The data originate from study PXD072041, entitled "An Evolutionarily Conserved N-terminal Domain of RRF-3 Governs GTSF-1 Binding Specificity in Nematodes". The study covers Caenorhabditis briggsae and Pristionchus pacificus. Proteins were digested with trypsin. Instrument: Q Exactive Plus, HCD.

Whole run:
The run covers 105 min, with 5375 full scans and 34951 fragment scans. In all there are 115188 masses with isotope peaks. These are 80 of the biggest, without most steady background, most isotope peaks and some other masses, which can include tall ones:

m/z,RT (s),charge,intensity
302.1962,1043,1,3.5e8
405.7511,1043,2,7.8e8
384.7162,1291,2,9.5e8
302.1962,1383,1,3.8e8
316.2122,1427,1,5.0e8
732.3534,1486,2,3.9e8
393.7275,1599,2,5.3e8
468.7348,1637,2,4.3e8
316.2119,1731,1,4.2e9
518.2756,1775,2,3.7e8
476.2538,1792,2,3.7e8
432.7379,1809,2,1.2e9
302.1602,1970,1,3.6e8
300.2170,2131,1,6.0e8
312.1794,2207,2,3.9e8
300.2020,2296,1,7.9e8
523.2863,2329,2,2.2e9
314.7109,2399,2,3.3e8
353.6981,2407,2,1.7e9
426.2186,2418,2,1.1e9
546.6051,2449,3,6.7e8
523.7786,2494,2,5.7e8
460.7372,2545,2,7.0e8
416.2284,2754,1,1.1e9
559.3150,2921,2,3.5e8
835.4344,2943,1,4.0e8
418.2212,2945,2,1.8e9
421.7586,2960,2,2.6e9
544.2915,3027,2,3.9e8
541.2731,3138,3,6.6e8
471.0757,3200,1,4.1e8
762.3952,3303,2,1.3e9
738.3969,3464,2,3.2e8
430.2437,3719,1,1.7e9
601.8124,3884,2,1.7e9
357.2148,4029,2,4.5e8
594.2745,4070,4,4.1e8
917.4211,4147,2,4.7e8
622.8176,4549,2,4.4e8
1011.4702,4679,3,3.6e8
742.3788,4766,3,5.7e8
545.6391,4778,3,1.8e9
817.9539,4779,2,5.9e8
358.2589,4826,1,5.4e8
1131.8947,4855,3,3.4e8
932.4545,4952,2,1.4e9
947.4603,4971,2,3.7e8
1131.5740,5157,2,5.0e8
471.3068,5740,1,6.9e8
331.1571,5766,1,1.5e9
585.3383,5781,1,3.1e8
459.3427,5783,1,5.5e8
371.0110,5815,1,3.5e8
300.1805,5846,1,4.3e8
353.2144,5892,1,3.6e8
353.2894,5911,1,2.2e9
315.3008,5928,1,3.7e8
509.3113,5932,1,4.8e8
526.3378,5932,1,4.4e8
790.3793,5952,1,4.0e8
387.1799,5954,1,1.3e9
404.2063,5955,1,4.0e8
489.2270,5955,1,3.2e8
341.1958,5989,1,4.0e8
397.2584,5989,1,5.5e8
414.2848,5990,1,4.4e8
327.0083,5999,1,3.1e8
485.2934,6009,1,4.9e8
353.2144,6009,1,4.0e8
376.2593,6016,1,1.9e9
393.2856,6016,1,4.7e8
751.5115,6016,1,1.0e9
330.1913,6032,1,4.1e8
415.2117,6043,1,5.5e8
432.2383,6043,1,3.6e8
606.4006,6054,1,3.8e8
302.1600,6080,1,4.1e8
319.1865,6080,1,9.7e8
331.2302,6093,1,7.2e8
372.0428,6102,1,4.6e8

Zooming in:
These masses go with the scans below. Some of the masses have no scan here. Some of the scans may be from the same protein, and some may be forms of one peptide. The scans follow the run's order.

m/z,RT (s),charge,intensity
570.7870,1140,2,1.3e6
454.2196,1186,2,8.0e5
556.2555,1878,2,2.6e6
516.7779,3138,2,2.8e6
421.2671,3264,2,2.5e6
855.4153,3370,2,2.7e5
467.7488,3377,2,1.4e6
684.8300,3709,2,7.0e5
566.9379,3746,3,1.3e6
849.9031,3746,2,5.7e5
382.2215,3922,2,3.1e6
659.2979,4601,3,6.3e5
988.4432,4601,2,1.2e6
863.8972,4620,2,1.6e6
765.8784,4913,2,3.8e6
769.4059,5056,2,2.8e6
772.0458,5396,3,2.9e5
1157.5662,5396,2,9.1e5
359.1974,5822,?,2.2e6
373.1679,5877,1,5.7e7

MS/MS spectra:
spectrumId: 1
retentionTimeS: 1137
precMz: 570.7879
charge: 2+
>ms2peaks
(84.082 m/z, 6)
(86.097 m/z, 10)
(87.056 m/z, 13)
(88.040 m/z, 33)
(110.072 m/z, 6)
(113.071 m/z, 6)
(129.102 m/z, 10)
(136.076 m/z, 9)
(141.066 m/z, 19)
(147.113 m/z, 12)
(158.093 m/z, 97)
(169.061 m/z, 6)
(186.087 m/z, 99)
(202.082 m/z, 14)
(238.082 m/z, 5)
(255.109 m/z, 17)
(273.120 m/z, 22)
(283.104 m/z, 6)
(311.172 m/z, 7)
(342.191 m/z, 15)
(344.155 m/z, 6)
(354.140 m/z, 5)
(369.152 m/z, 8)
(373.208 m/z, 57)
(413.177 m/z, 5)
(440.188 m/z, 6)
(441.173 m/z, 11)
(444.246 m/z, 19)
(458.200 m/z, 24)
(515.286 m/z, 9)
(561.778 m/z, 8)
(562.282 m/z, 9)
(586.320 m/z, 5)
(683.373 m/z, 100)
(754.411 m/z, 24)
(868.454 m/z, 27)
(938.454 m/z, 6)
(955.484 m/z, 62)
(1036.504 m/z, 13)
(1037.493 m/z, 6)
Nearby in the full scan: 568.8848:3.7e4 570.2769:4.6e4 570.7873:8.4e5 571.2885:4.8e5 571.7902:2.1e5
Marked peaks:
147.11  y1
373.21  y3
444.25  y4
515.29  y5
586.32  y6
683.37  y7
342.19  y7²⁺
754.41  y8
868.45  y9
955.48  y10
186.09  b2
273.12  b3
458.20  b5
129.10  y1-H2O
938.45  y10-NH3
169.06  b2-NH3
255.11  b3-H2O
369.15  b4-H2O
440.19  b5-H2O
441.17  b5-NH3
87.06  a1
158.09  a2
561.78  prec-H2O²⁺
202.08  int. SN
311.17  int. APAA
344.16  int. ASNA
84.08  immonium K-NH3
562.28  prec-H2O²⁺ isotope
Best hit: NASNAPAAAPEK (high)
Protein: NADH-ubiquinone oxidoreductase 75 kDa subunit, mitochondrial (WBGene00105259, A0A8R1YC82, Pristionchus pacificus)

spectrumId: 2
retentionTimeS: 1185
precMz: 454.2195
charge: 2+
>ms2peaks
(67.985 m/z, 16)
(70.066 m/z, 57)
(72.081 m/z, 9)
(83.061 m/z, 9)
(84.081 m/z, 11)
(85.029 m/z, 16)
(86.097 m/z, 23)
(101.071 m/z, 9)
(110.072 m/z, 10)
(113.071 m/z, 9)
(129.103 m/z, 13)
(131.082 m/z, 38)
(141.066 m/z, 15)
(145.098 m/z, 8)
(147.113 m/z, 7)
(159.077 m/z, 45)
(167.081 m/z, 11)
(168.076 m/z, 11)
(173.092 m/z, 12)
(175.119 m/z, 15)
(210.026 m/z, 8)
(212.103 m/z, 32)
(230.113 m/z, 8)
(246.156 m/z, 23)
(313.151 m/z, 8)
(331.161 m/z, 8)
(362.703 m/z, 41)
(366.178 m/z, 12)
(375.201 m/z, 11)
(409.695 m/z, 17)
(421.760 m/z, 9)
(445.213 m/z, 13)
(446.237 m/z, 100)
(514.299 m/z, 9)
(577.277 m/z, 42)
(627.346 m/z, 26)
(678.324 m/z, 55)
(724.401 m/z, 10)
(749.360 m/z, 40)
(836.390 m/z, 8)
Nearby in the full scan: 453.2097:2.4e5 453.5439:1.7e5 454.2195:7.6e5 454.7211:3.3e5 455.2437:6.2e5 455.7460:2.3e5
Marked peaks:
175.12  y1
246.16  y2
375.20  y3
446.24  y4
577.28  y5
678.32  y6
749.36  y7
836.39  y8
159.08  b2
230.11  b3
331.16  b4
366.18  y7-H2O²⁺
409.70  y8-H2O²⁺
141.07  b2-H2O
212.10  b3-H2O
313.15  b4-H2O
131.08  a2
445.21  prec-H2O²⁺
145.10  int. AT-CO
173.09  int. AT
Best hit: ASATMAEAR (high)
Protein: NADH-ubiquinone oxidoreductase 75 kDa subunit, mitochondrial (WBGene00105259, A0A8R1YC82, Pristionchus pacificus)

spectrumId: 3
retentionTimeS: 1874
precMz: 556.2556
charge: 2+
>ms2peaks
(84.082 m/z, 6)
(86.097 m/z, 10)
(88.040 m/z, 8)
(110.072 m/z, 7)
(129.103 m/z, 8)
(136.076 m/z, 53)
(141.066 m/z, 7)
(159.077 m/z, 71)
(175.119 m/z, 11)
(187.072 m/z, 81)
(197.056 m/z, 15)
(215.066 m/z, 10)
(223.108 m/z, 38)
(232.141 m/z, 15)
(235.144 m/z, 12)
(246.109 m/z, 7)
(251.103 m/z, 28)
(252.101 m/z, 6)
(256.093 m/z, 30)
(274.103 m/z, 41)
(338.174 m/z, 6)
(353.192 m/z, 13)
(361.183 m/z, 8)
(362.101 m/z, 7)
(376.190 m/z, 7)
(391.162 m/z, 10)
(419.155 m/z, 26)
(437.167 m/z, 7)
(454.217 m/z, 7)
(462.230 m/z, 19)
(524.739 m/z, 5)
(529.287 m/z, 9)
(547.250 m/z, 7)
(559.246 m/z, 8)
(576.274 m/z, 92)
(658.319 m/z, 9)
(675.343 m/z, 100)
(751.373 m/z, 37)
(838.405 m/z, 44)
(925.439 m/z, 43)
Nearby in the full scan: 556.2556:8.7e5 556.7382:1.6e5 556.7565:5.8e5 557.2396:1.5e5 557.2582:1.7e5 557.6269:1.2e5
Marked peaks:
175.12  y1
232.14  y2
361.18  y3
462.23  y4
576.27  y5
675.34  y6
338.17  y6²⁺
838.41  y7
925.44  y8
187.07  b2
274.10  b3
437.17  b4
559.25  y5-NH3
658.32  y6-NH3
454.22  y8-H2O²⁺
256.09  b3-H2O
419.16  b4-H2O
88.04  a1
159.08  a2
246.11  a3
547.25  prec-H2O²⁺
223.11  int. SY-CO
251.10  int. SY
136.08  immonium Y
Best hit: DASYVNTEGR (high)
Protein: NADH-ubiquinone oxidoreductase 75 kDa subunit, mitochondrial (WBGene00105259, A0A8R1YC82, Pristionchus pacificus)

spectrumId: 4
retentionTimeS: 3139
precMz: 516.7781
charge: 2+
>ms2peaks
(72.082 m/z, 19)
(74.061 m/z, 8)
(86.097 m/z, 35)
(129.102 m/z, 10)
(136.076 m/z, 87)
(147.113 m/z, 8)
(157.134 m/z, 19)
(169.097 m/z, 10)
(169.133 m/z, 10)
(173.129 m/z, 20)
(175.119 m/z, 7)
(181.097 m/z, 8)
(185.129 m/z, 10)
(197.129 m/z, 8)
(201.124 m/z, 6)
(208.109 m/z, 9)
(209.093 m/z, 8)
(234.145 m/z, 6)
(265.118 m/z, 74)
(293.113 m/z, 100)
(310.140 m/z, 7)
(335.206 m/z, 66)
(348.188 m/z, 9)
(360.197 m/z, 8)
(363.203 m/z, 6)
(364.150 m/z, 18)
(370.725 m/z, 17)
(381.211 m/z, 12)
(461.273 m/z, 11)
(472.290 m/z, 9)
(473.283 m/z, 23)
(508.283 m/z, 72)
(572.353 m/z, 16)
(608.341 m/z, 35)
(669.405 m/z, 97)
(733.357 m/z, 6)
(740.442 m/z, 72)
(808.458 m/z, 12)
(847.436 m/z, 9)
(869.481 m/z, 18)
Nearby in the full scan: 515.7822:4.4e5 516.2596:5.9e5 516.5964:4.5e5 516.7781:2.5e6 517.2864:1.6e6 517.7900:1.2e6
Marked peaks:
175.12  y1
360.20  y3
473.28  y4
572.35  y5
669.41  y6
335.21  y6²⁺
740.44  y7
370.73  y7²⁺
869.48  y8
293.11  b2
364.15  b3
265.12  a2
169.10  int. AP
169.13  int. PV-CO
197.13  int. PV
72.08  immonium V
86.10  immonium L/I
136.08  immonium Y
Best hit: YEAPVLNAR (high)
Protein: NADH-ubiquinone oxidoreductase 75 kDa subunit, mitochondrial (WBGene00105259, A0A8R1YC82, Pristionchus pacificus)

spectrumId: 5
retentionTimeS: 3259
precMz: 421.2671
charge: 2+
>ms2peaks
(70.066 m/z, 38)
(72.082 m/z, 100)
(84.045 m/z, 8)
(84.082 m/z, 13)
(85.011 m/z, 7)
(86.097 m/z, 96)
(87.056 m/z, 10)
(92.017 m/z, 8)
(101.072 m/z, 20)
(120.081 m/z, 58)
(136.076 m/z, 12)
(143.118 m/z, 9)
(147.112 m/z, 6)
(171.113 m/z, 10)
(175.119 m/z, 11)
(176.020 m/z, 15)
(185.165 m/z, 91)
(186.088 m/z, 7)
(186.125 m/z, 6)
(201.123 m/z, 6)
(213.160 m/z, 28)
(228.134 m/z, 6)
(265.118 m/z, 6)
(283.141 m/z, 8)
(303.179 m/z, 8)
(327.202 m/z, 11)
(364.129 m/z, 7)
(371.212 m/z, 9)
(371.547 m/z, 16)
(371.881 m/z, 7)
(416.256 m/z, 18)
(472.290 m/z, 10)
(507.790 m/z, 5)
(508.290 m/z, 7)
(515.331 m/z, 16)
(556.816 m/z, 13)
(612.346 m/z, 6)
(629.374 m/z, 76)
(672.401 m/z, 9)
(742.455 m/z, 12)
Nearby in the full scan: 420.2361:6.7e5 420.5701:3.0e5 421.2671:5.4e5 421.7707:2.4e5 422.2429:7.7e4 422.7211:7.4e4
Marked peaks:
175.12  y1
303.18  y2
515.33  y4
629.37  y5
742.46  y6
213.16  b2
327.20  b3
612.35  y5-NH3
185.17  a2
228.13  int. LN
72.08  immonium V
84.05  immonium Q-NH3
86.10  immonium L/I
87.06  immonium N
101.07  immonium Q
Best hit: VLNVLQR (high)
Protein: NADH-ubiquinone oxidoreductase 75 kDa subunit, mitochondrial (WBGene00105259, A0A8R1YC82, Pristionchus pacificus)

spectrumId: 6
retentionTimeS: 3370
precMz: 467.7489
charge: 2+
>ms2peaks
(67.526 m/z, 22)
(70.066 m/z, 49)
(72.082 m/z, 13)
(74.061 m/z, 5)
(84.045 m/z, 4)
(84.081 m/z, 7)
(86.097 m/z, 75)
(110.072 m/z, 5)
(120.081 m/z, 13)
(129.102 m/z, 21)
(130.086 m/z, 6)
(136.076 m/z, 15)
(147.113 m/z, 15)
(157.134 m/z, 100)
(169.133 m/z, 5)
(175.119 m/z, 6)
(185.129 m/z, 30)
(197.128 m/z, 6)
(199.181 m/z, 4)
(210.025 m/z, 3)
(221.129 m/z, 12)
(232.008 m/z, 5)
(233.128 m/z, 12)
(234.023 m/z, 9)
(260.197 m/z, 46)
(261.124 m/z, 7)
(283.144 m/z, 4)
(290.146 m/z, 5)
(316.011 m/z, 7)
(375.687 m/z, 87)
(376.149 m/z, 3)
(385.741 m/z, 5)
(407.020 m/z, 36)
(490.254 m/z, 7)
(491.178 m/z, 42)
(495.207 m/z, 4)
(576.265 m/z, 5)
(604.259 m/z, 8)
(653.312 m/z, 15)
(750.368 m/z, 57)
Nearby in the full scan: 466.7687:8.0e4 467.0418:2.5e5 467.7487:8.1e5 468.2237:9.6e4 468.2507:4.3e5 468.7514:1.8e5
Marked peaks:
147.11  y1
260.20  y2
490.25  y4
653.31  y5
750.37  y6
375.69  y6²⁺
185.13  b2
129.10  y1-H2O
130.09  y1-NH3
157.13  a2
233.13  int. PY-CO
261.12  int. PY
376.15  int. PYD
491.18  int. PYDD
604.26  int. PYDDI
70.07  immonium P
84.08  immonium K-NH3
86.10  immonium L/I
136.08  immonium Y
Best hit: ALPYDDIK (high)
Protein: NADH-ubiquinone oxidoreductase 75 kDa subunit, mitochondrial (WBGene00105259, A0A8R1YC82, Pristionchus pacificus)

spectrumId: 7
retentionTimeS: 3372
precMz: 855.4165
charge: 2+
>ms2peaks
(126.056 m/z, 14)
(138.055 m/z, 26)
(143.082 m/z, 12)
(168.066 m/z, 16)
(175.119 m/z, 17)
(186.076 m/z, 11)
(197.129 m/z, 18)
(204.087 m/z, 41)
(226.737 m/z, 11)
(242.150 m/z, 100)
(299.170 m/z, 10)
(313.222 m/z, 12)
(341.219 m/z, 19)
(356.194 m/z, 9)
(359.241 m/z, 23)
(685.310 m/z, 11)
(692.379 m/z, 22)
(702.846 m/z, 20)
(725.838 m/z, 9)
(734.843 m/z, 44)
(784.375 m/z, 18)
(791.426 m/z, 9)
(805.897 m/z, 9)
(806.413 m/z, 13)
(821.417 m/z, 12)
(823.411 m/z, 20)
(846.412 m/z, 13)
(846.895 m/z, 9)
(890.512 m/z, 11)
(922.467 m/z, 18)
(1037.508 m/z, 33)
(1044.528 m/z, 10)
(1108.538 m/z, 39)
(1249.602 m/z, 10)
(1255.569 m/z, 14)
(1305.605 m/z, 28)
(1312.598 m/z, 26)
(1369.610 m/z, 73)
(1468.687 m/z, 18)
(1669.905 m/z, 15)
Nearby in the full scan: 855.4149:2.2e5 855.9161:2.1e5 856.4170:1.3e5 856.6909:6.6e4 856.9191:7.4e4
Marked peaks:
175.12  y1
359.24  y3
692.38  y6
821.42  y7
922.47  y8
1108.54  y10
1255.57  y11
1312.60  y12
1369.61  y13
685.31  y13²⁺
1468.69  y14
734.84  y14²⁺
784.38  y15²⁺
143.08  b2
242.15  b3
341.22  b4
1044.53  y10-CH4SO
702.85  y14-CH4SO²⁺
725.84  y14-H2O²⁺
313.22  a4
846.41  prec-H2O²⁺
846.90  prec-NH3²⁺
Best hit: AAVVGGM[Oxidation]ADTESM[Oxidation]VALR (high)
Protein: NADH-ubiquinone oxidoreductase 75 kDa subunit, mitochondrial (WBGene00105259, A0A8R1YC82, Pristionchus pacificus)

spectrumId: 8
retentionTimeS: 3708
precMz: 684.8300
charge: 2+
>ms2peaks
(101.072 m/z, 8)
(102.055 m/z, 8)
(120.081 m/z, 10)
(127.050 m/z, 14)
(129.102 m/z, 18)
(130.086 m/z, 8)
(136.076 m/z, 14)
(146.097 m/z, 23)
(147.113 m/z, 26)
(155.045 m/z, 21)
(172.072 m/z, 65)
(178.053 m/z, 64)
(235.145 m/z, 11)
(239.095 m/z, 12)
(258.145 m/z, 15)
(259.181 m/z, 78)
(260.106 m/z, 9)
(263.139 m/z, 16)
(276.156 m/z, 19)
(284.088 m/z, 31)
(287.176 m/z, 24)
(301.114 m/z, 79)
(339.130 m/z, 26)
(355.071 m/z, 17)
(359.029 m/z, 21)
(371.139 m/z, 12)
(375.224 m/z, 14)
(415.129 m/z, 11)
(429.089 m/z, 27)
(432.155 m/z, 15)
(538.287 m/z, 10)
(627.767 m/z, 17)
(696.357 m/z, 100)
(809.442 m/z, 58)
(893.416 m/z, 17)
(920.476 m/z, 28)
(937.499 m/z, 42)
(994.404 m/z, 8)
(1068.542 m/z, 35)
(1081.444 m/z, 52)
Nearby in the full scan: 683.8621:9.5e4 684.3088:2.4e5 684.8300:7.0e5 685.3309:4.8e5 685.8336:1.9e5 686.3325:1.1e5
Marked peaks:
147.11  y1
276.16  y2
375.22  y3
538.29  y4
696.36  y6
809.44  y7
937.50  y8
1068.54  y9
172.07  b2
301.11  b3
432.16  b4
129.10  y1-H2O
130.09  y1-NH3
258.15  y2-H2O
920.48  y8-NH3
155.05  b2-NH3
284.09  b3-NH3
415.13  b4-NH3
235.15  int. YV-CO
260.11  int. MQ
263.14  int. YV
101.07  immonium Q
102.06  immonium E
136.08  immonium Y
Best hit: GNEMQIGTYVEK (high)
Protein: NADH-ubiquinone oxidoreductase 75 kDa subunit, mitochondrial (WBGene00105259, A0A8R1YC82, Pristionchus pacificus)

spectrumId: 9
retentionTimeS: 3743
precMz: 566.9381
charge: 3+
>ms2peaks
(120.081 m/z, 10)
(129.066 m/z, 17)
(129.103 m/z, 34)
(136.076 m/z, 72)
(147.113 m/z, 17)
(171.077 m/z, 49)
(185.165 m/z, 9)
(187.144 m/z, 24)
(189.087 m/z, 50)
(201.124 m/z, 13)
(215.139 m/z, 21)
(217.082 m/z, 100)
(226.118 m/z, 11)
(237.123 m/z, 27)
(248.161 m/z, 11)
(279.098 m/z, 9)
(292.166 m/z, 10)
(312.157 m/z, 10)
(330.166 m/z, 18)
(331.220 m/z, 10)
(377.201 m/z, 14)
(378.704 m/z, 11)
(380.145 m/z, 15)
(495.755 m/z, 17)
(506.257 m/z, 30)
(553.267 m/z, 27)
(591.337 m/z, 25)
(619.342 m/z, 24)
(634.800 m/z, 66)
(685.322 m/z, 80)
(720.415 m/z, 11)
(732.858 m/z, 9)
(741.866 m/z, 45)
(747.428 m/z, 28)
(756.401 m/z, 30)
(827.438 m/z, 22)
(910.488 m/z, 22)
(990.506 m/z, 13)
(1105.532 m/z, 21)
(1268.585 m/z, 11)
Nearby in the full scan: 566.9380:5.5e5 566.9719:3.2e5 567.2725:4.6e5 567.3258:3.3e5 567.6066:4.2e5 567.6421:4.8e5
Marked peaks:
147.11  y1
248.16  y2
506.26  y5
619.34  y6
756.40  y7
378.70  y7²⁺
827.44  y8
990.51  y9
495.76  y9²⁺
1105.53  y10
553.27  y10²⁺
1268.59  y11
634.80  y11²⁺
685.32  y12²⁺
741.87  y13²⁺
217.08  b2
330.17  b3
129.10  y1-H2O
732.86  y13-H2O²⁺
312.16  b3-H2O
189.09  a2
187.14  int. LT-CO
215.14  int. LT
279.10  int. YD
380.15  int. TYD
136.08  immonium Y
Best hit: TDLTYDYAHLGSNTK (high)
Protein: NADH-ubiquinone oxidoreductase 75 kDa subunit, mitochondrial (WBGene00105259, A0A8R1YC82, Pristionchus pacificus)

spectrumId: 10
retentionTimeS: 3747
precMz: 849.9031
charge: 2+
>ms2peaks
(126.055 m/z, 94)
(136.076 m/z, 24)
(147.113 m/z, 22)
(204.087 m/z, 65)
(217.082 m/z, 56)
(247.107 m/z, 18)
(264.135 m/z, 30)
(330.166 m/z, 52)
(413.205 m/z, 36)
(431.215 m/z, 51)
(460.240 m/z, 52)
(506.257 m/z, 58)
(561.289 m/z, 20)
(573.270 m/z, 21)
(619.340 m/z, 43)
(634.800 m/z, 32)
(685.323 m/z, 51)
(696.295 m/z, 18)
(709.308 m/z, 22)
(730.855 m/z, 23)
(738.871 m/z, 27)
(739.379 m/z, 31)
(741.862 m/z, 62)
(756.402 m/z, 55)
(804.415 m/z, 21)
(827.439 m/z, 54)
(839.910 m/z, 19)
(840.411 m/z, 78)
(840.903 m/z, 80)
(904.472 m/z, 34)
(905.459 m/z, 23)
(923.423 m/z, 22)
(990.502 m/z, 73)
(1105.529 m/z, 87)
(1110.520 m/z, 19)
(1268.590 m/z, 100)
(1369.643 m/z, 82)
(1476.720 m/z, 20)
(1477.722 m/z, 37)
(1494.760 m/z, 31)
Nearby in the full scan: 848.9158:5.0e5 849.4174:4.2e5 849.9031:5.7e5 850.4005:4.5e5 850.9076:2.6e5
The same neutral mass as scan 9, in a different charge state and at about the same time. The peaks in common include that scan's y7, y8, y9, y10, y11, y11²⁺, y12²⁺ and y13²⁺.
Marked peaks:
147.11  y1
506.26  y5
619.34  y6
756.40  y7
827.44  y8
990.50  y9
1105.53  y10
1268.59  y11
634.80  y11²⁺
1369.64  y12
685.32  y12²⁺
741.86  y13²⁺
217.08  b2
330.17  b3
431.22  b4
709.31  b6
739.38  y7-NH3
413.21  b4-H2O
840.90  prec-H2O²⁺
136.08  immonium Y
Best hit: TDLTYDYAHLGSNTK (high)
Protein: NADH-ubiquinone oxidoreductase 75 kDa subunit, mitochondrial (WBGene00105259, A0A8R1YC82, Pristionchus pacificus)

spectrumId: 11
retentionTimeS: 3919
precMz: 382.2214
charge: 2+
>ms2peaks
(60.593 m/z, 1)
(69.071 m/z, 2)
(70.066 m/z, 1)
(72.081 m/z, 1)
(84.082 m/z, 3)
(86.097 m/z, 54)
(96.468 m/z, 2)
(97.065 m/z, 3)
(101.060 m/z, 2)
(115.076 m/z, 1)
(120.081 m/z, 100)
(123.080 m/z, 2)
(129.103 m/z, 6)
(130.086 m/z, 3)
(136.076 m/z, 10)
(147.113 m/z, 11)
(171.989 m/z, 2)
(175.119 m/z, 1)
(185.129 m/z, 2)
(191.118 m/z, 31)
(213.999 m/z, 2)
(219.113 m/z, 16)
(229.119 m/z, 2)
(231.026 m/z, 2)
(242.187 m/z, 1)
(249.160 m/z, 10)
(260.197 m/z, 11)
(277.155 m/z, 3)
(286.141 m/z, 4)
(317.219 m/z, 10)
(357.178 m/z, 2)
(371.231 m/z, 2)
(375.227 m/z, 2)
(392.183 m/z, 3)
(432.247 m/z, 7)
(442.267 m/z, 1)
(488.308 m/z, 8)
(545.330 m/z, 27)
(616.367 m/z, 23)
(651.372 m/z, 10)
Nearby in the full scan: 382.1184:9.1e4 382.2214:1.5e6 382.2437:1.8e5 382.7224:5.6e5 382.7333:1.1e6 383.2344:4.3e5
Marked peaks:
147.11  y1
260.20  y2
317.22  y3
432.25  y4
545.33  y5
616.37  y6
219.11  b2
129.10  y1-H2O
130.09  y1-NH3
242.19  y2-H2O
191.12  a2
185.13  int. AI
229.12  int. ID
286.14  int. IDG
357.18  int. AIDG
84.08  immonium K-NH3
86.10  immonium L/I
120.08  immonium F
Best hit: FAIDGLK (fairly high)
Protein: NADH-ubiquinone oxidoreductase 75 kDa subunit, mitochondrial (WBGene00105259, A0A8R1YC82, Pristionchus pacificus)

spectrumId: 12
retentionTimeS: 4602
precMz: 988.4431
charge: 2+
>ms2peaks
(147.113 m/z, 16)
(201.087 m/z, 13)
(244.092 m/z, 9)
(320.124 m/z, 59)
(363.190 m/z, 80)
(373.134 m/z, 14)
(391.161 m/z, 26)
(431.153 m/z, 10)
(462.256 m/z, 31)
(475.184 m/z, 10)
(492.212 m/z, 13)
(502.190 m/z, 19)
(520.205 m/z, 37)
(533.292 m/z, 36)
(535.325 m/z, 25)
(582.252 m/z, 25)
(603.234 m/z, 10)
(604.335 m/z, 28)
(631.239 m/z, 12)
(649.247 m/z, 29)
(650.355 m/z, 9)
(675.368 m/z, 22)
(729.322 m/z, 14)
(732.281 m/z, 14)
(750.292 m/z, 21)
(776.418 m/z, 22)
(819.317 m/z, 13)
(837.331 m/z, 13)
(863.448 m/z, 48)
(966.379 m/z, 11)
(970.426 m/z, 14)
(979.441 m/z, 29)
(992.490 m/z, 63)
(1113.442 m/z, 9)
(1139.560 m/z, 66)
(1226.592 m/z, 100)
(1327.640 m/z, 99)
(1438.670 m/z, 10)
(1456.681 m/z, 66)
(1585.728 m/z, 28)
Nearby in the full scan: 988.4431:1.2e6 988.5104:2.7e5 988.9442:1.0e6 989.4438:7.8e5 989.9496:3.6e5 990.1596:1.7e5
Marked peaks:
147.11  y1
363.19  y3
462.26  y4
533.29  y5
604.34  y6
675.37  y7
776.42  y8
863.45  y9
992.49  y10
1139.56  y11
1226.59  y12
1327.64  y13
1456.68  y14
1585.73  y15
320.12  b3
391.16  b4
520.21  b5
649.25  b6
750.29  b7
837.33  b8
1113.44  b10
1438.67  y14-H2O
502.19  b5-H2O
631.24  b6-H2O
732.28  b7-H2O
819.32  b8-H2O
966.38  b9-H2O
492.21  a5
979.44  prec-H2O²⁺
201.09  int. AE
244.09  int. GDA
373.13  int. GDAE
Best hit: FGDAEETSFESTAAAVSEK (high)
Protein: NADH-ubiquinone oxidoreductase 75 kDa subunit, mitochondrial (WBGene00105259, A0A8R1YC82, Pristionchus pacificus)

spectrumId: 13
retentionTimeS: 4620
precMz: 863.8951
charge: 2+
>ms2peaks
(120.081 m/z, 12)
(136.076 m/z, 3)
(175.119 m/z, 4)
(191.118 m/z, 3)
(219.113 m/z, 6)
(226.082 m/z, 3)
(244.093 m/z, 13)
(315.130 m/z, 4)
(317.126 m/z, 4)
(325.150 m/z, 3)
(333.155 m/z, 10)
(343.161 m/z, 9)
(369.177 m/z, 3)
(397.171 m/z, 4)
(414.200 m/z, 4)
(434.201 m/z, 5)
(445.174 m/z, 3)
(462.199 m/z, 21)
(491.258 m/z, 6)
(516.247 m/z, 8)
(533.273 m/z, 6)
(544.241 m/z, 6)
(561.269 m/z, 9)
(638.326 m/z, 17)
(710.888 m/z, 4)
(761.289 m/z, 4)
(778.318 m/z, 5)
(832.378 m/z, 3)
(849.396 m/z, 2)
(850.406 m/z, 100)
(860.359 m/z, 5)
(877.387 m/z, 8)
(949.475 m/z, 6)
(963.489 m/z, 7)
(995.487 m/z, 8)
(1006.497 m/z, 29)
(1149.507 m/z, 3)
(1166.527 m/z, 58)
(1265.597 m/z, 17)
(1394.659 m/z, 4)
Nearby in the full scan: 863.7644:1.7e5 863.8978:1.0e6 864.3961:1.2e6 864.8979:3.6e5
Marked peaks:
175.12  y1
491.26  y5
638.33  y6
850.41  y8
949.48  y9
1006.50  y10
1166.53  y11
1265.60  y12
219.11  b2
333.16  b3
462.20  b4
561.27  b5
778.32  b7
877.39  b8
1149.51  y11-NH3
445.17  b4-NH3
544.24  b5-NH3
761.29  b7-NH3
860.36  b8-NH3
191.12  a2
434.20  a4
533.27  a5
849.40  a8
226.08  int. NE-H2O
244.09  int. NE
315.13  int. ANE
317.13  int. VC[Carbamidomethyl]G
325.15  int. NEV-H2O
343.16  int. NEV
369.18  int. GVPD
414.20  int. ANEV
120.08  immonium F
Best hit: FANEVC[Carbamidomethyl]GVPDFGTTGR (high)
Protein: NADH-ubiquinone oxidoreductase 75 kDa subunit, mitochondrial (WBGene00105259, A0A8R1YC82, Pristionchus pacificus)

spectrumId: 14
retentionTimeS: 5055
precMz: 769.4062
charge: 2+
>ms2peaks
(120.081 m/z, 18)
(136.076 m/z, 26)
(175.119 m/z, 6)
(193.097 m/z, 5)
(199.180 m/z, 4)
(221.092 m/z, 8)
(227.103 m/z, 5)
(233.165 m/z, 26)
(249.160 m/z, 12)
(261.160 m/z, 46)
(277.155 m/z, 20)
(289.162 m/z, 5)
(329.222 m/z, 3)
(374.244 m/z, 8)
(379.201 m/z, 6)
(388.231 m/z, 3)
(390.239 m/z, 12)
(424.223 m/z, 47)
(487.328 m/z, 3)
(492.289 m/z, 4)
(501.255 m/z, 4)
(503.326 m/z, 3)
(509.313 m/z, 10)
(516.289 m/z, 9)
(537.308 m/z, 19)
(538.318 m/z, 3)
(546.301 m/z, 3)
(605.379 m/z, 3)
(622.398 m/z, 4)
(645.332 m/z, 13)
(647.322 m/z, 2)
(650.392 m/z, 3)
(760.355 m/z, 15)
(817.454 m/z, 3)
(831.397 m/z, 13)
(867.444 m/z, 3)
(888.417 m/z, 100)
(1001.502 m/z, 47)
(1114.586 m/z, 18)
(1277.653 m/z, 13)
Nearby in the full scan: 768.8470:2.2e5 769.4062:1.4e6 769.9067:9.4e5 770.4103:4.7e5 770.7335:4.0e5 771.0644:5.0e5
Marked peaks:
175.12  y1
289.16  y2
388.23  y3
516.29  y5
645.33  y6
760.36  y7
831.40  y8
888.42  y9
1001.50  y10
501.26  y10²⁺
1114.59  y11
1277.65  y12
261.16  b2
424.22  b3
537.31  b4
650.39  b5
233.17  a2
509.31  a4
622.40  a5
249.16  int. LY-CO
277.16  int. LY
390.24  int. LYL
503.33  int. LYLL
120.08  immonium F
136.08  immonium Y
Best hit: FLYLLGADEGAVNR (high)
Protein: NADH-ubiquinone oxidoreductase 75 kDa subunit, mitochondrial (WBGene00105259, A0A8R1YC82, Pristionchus pacificus)

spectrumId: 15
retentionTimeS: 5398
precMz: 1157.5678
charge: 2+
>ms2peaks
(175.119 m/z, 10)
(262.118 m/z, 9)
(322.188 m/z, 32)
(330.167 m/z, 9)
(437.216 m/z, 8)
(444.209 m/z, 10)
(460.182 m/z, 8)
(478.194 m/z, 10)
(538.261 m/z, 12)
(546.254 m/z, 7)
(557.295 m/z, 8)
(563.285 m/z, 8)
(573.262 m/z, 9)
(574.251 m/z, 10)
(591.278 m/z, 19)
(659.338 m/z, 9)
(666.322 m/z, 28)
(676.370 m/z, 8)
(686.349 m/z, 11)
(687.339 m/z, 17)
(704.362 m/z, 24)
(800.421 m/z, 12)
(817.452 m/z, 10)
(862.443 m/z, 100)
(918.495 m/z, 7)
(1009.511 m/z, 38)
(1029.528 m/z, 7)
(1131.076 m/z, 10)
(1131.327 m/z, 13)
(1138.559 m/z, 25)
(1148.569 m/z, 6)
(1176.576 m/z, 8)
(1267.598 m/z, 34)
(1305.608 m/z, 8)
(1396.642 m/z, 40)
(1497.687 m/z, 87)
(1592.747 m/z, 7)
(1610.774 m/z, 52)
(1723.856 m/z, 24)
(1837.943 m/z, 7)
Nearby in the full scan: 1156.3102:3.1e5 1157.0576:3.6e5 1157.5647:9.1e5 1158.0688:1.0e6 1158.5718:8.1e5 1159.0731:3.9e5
Marked peaks:
175.12  y1
322.19  y2
437.22  y3
538.26  y4
666.32  y6
862.44  y8
1009.51  y9
1138.56  y10
1267.60  y11
1396.64  y12
1497.69  y13
1610.77  y14
1723.86  y15
262.12  b2
478.19  b4
591.28  b5
704.36  b6
817.45  b7
918.50  b8
1176.58  b10
460.18  b4-H2O
573.26  b5-H2O
574.25  b5-NH3
686.35  b6-H2O
687.34  b6-NH3
800.42  b7-NH3
1029.53  b9-H2O
563.29  a5
676.37  a6
1148.57  prec-H2O²⁺
330.17  int. SEL
444.21  int. NSEL
Best hit: FNSELLLTEEEFPVGATDFR (high)
Protein: NADH-ubiquinone oxidoreductase 75 kDa subunit, mitochondrial (WBGene00105259, A0A8R1YC82, Pristionchus pacificus)

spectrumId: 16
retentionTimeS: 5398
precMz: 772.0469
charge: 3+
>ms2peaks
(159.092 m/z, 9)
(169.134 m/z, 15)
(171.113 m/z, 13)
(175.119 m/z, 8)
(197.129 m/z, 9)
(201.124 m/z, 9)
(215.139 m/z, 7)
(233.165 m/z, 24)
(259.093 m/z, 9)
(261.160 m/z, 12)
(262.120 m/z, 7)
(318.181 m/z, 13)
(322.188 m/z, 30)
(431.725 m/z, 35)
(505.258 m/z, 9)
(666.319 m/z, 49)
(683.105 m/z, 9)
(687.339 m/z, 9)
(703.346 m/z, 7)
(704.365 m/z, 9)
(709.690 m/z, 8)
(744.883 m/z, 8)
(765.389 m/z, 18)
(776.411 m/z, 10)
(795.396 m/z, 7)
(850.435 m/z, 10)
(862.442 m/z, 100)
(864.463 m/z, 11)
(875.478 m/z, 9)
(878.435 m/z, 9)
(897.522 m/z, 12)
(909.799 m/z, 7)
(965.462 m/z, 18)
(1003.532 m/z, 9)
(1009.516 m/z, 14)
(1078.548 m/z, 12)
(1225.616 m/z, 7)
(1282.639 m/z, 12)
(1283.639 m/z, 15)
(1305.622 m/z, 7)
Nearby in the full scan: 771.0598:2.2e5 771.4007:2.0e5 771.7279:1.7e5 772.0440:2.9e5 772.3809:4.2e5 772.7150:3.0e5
Same neutral mass as scan 15, at another charge and at about the same time. The peaks in common include scan 15's b2, b6, y1, y2, y6, y8 and y9.
Marked peaks:
175.12  y1
322.19  y2
666.32  y6
765.39  y7
862.44  y8
431.73  y8²⁺
1009.52  y9
505.26  y9²⁺
262.12  b2
704.37  b6
1305.62  b11
687.34  b6-NH3
169.13  int. PV-CO
197.13  int. PV
215.14  int. LT
259.09  int. EE
Best hit: FNSELLLTEEEFPVGATDFR (fairly high)
Protein: NADH-ubiquinone oxidoreductase 75 kDa subunit, mitochondrial (WBGene00105259, A0A8R1YC82, Pristionchus pacificus)

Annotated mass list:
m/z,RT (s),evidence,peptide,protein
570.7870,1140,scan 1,NASNAPAAAPEK,"NADH-ubiquinone oxidoreductase 75 kDa subunit, mitochondrial (A0A8R1YC82)"
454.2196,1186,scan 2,ASATMAEAR,"NADH-ubiquinone oxidoreductase 75 kDa subunit, mitochondrial (A0A8R1YC82)"
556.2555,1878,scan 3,DASYVNTEGR,"NADH-ubiquinone oxidoreductase 75 kDa subunit, mitochondrial (A0A8R1YC82)"
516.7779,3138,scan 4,YEAPVLNAR,"NADH-ubiquinone oxidoreductase 75 kDa subunit, mitochondrial (A0A8R1YC82)"
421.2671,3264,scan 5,VLNVLQR,"NADH-ubiquinone oxidoreductase 75 kDa subunit, mitochondrial (A0A8R1YC82)"
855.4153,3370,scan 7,AAVVGGM[Oxidation]ADTESM[Oxidation]VALR,"NADH-ubiquinone oxidoreductase 75 kDa subunit, mitochondrial (A0A8R1YC82)"
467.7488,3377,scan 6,ALPYDDIK,"NADH-ubiquinone oxidoreductase 75 kDa subunit, mitochondrial (A0A8R1YC82)"
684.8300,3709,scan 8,GNEMQIGTYVEK,"NADH-ubiquinone oxidoreductase 75 kDa subunit, mitochondrial (A0A8R1YC82)"
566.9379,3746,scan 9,TDLTYDYAHLGSNTK,"NADH-ubiquinone oxidoreductase 75 kDa subunit, mitochondrial (A0A8R1YC82)"
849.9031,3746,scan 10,TDLTYDYAHLGSNTK,"NADH-ubiquinone oxidoreductase 75 kDa subunit, mitochondrial (A0A8R1YC82)"
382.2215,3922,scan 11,FAIDGLK,"NADH-ubiquinone oxidoreductase 75 kDa subunit, mitochondrial (A0A8R1YC82)"
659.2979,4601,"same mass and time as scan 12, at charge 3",FGDAEETSFESTAAAVSEK,"NADH-ubiquinone oxidoreductase 75 kDa subunit, mitochondrial (A0A8R1YC82)"
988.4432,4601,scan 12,FGDAEETSFESTAAAVSEK,"NADH-ubiquinone oxidoreductase 75 kDa subunit, mitochondrial (A0A8R1YC82)"
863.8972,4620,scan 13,FANEVC[Carbamidomethyl]GVPDFGTTGR,"NADH-ubiquinone oxidoreductase 75 kDa subunit, mitochondrial (A0A8R1YC82)"
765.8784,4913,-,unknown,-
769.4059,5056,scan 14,FLYLLGADEGAVNR,"NADH-ubiquinone oxidoreductase 75 kDa subunit, mitochondrial (A0A8R1YC82)"
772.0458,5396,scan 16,FNSELLLTEEEFPVGATDFR,"NADH-ubiquinone oxidoreductase 75 kDa subunit, mitochondrial (A0A8R1YC82)"
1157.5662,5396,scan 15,FNSELLLTEEEFPVGATDFR,"NADH-ubiquinone oxidoreductase 75 kDa subunit, mitochondrial (A0A8R1YC82)"
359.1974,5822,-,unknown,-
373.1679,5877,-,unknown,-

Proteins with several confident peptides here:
- Scans 1, 2, 3, 4, 5, 6, 7, 8, 9, 10, 11, 12, 13, 14, 15 and 16: 14 peptides of NADH-ubiquinone oxidoreductase 75 kDa subunit, mitochondrial (WBGene00105259, A0A8R1YC82, Pristionchus pacificus). These scans cover residues 22-33, 190-217, 297-303, 344-360, 366-385, 412-420, 439-453, 515-521, 547-560, 596-605, 636-643, 659-677 and 705-713 of its 734 residues.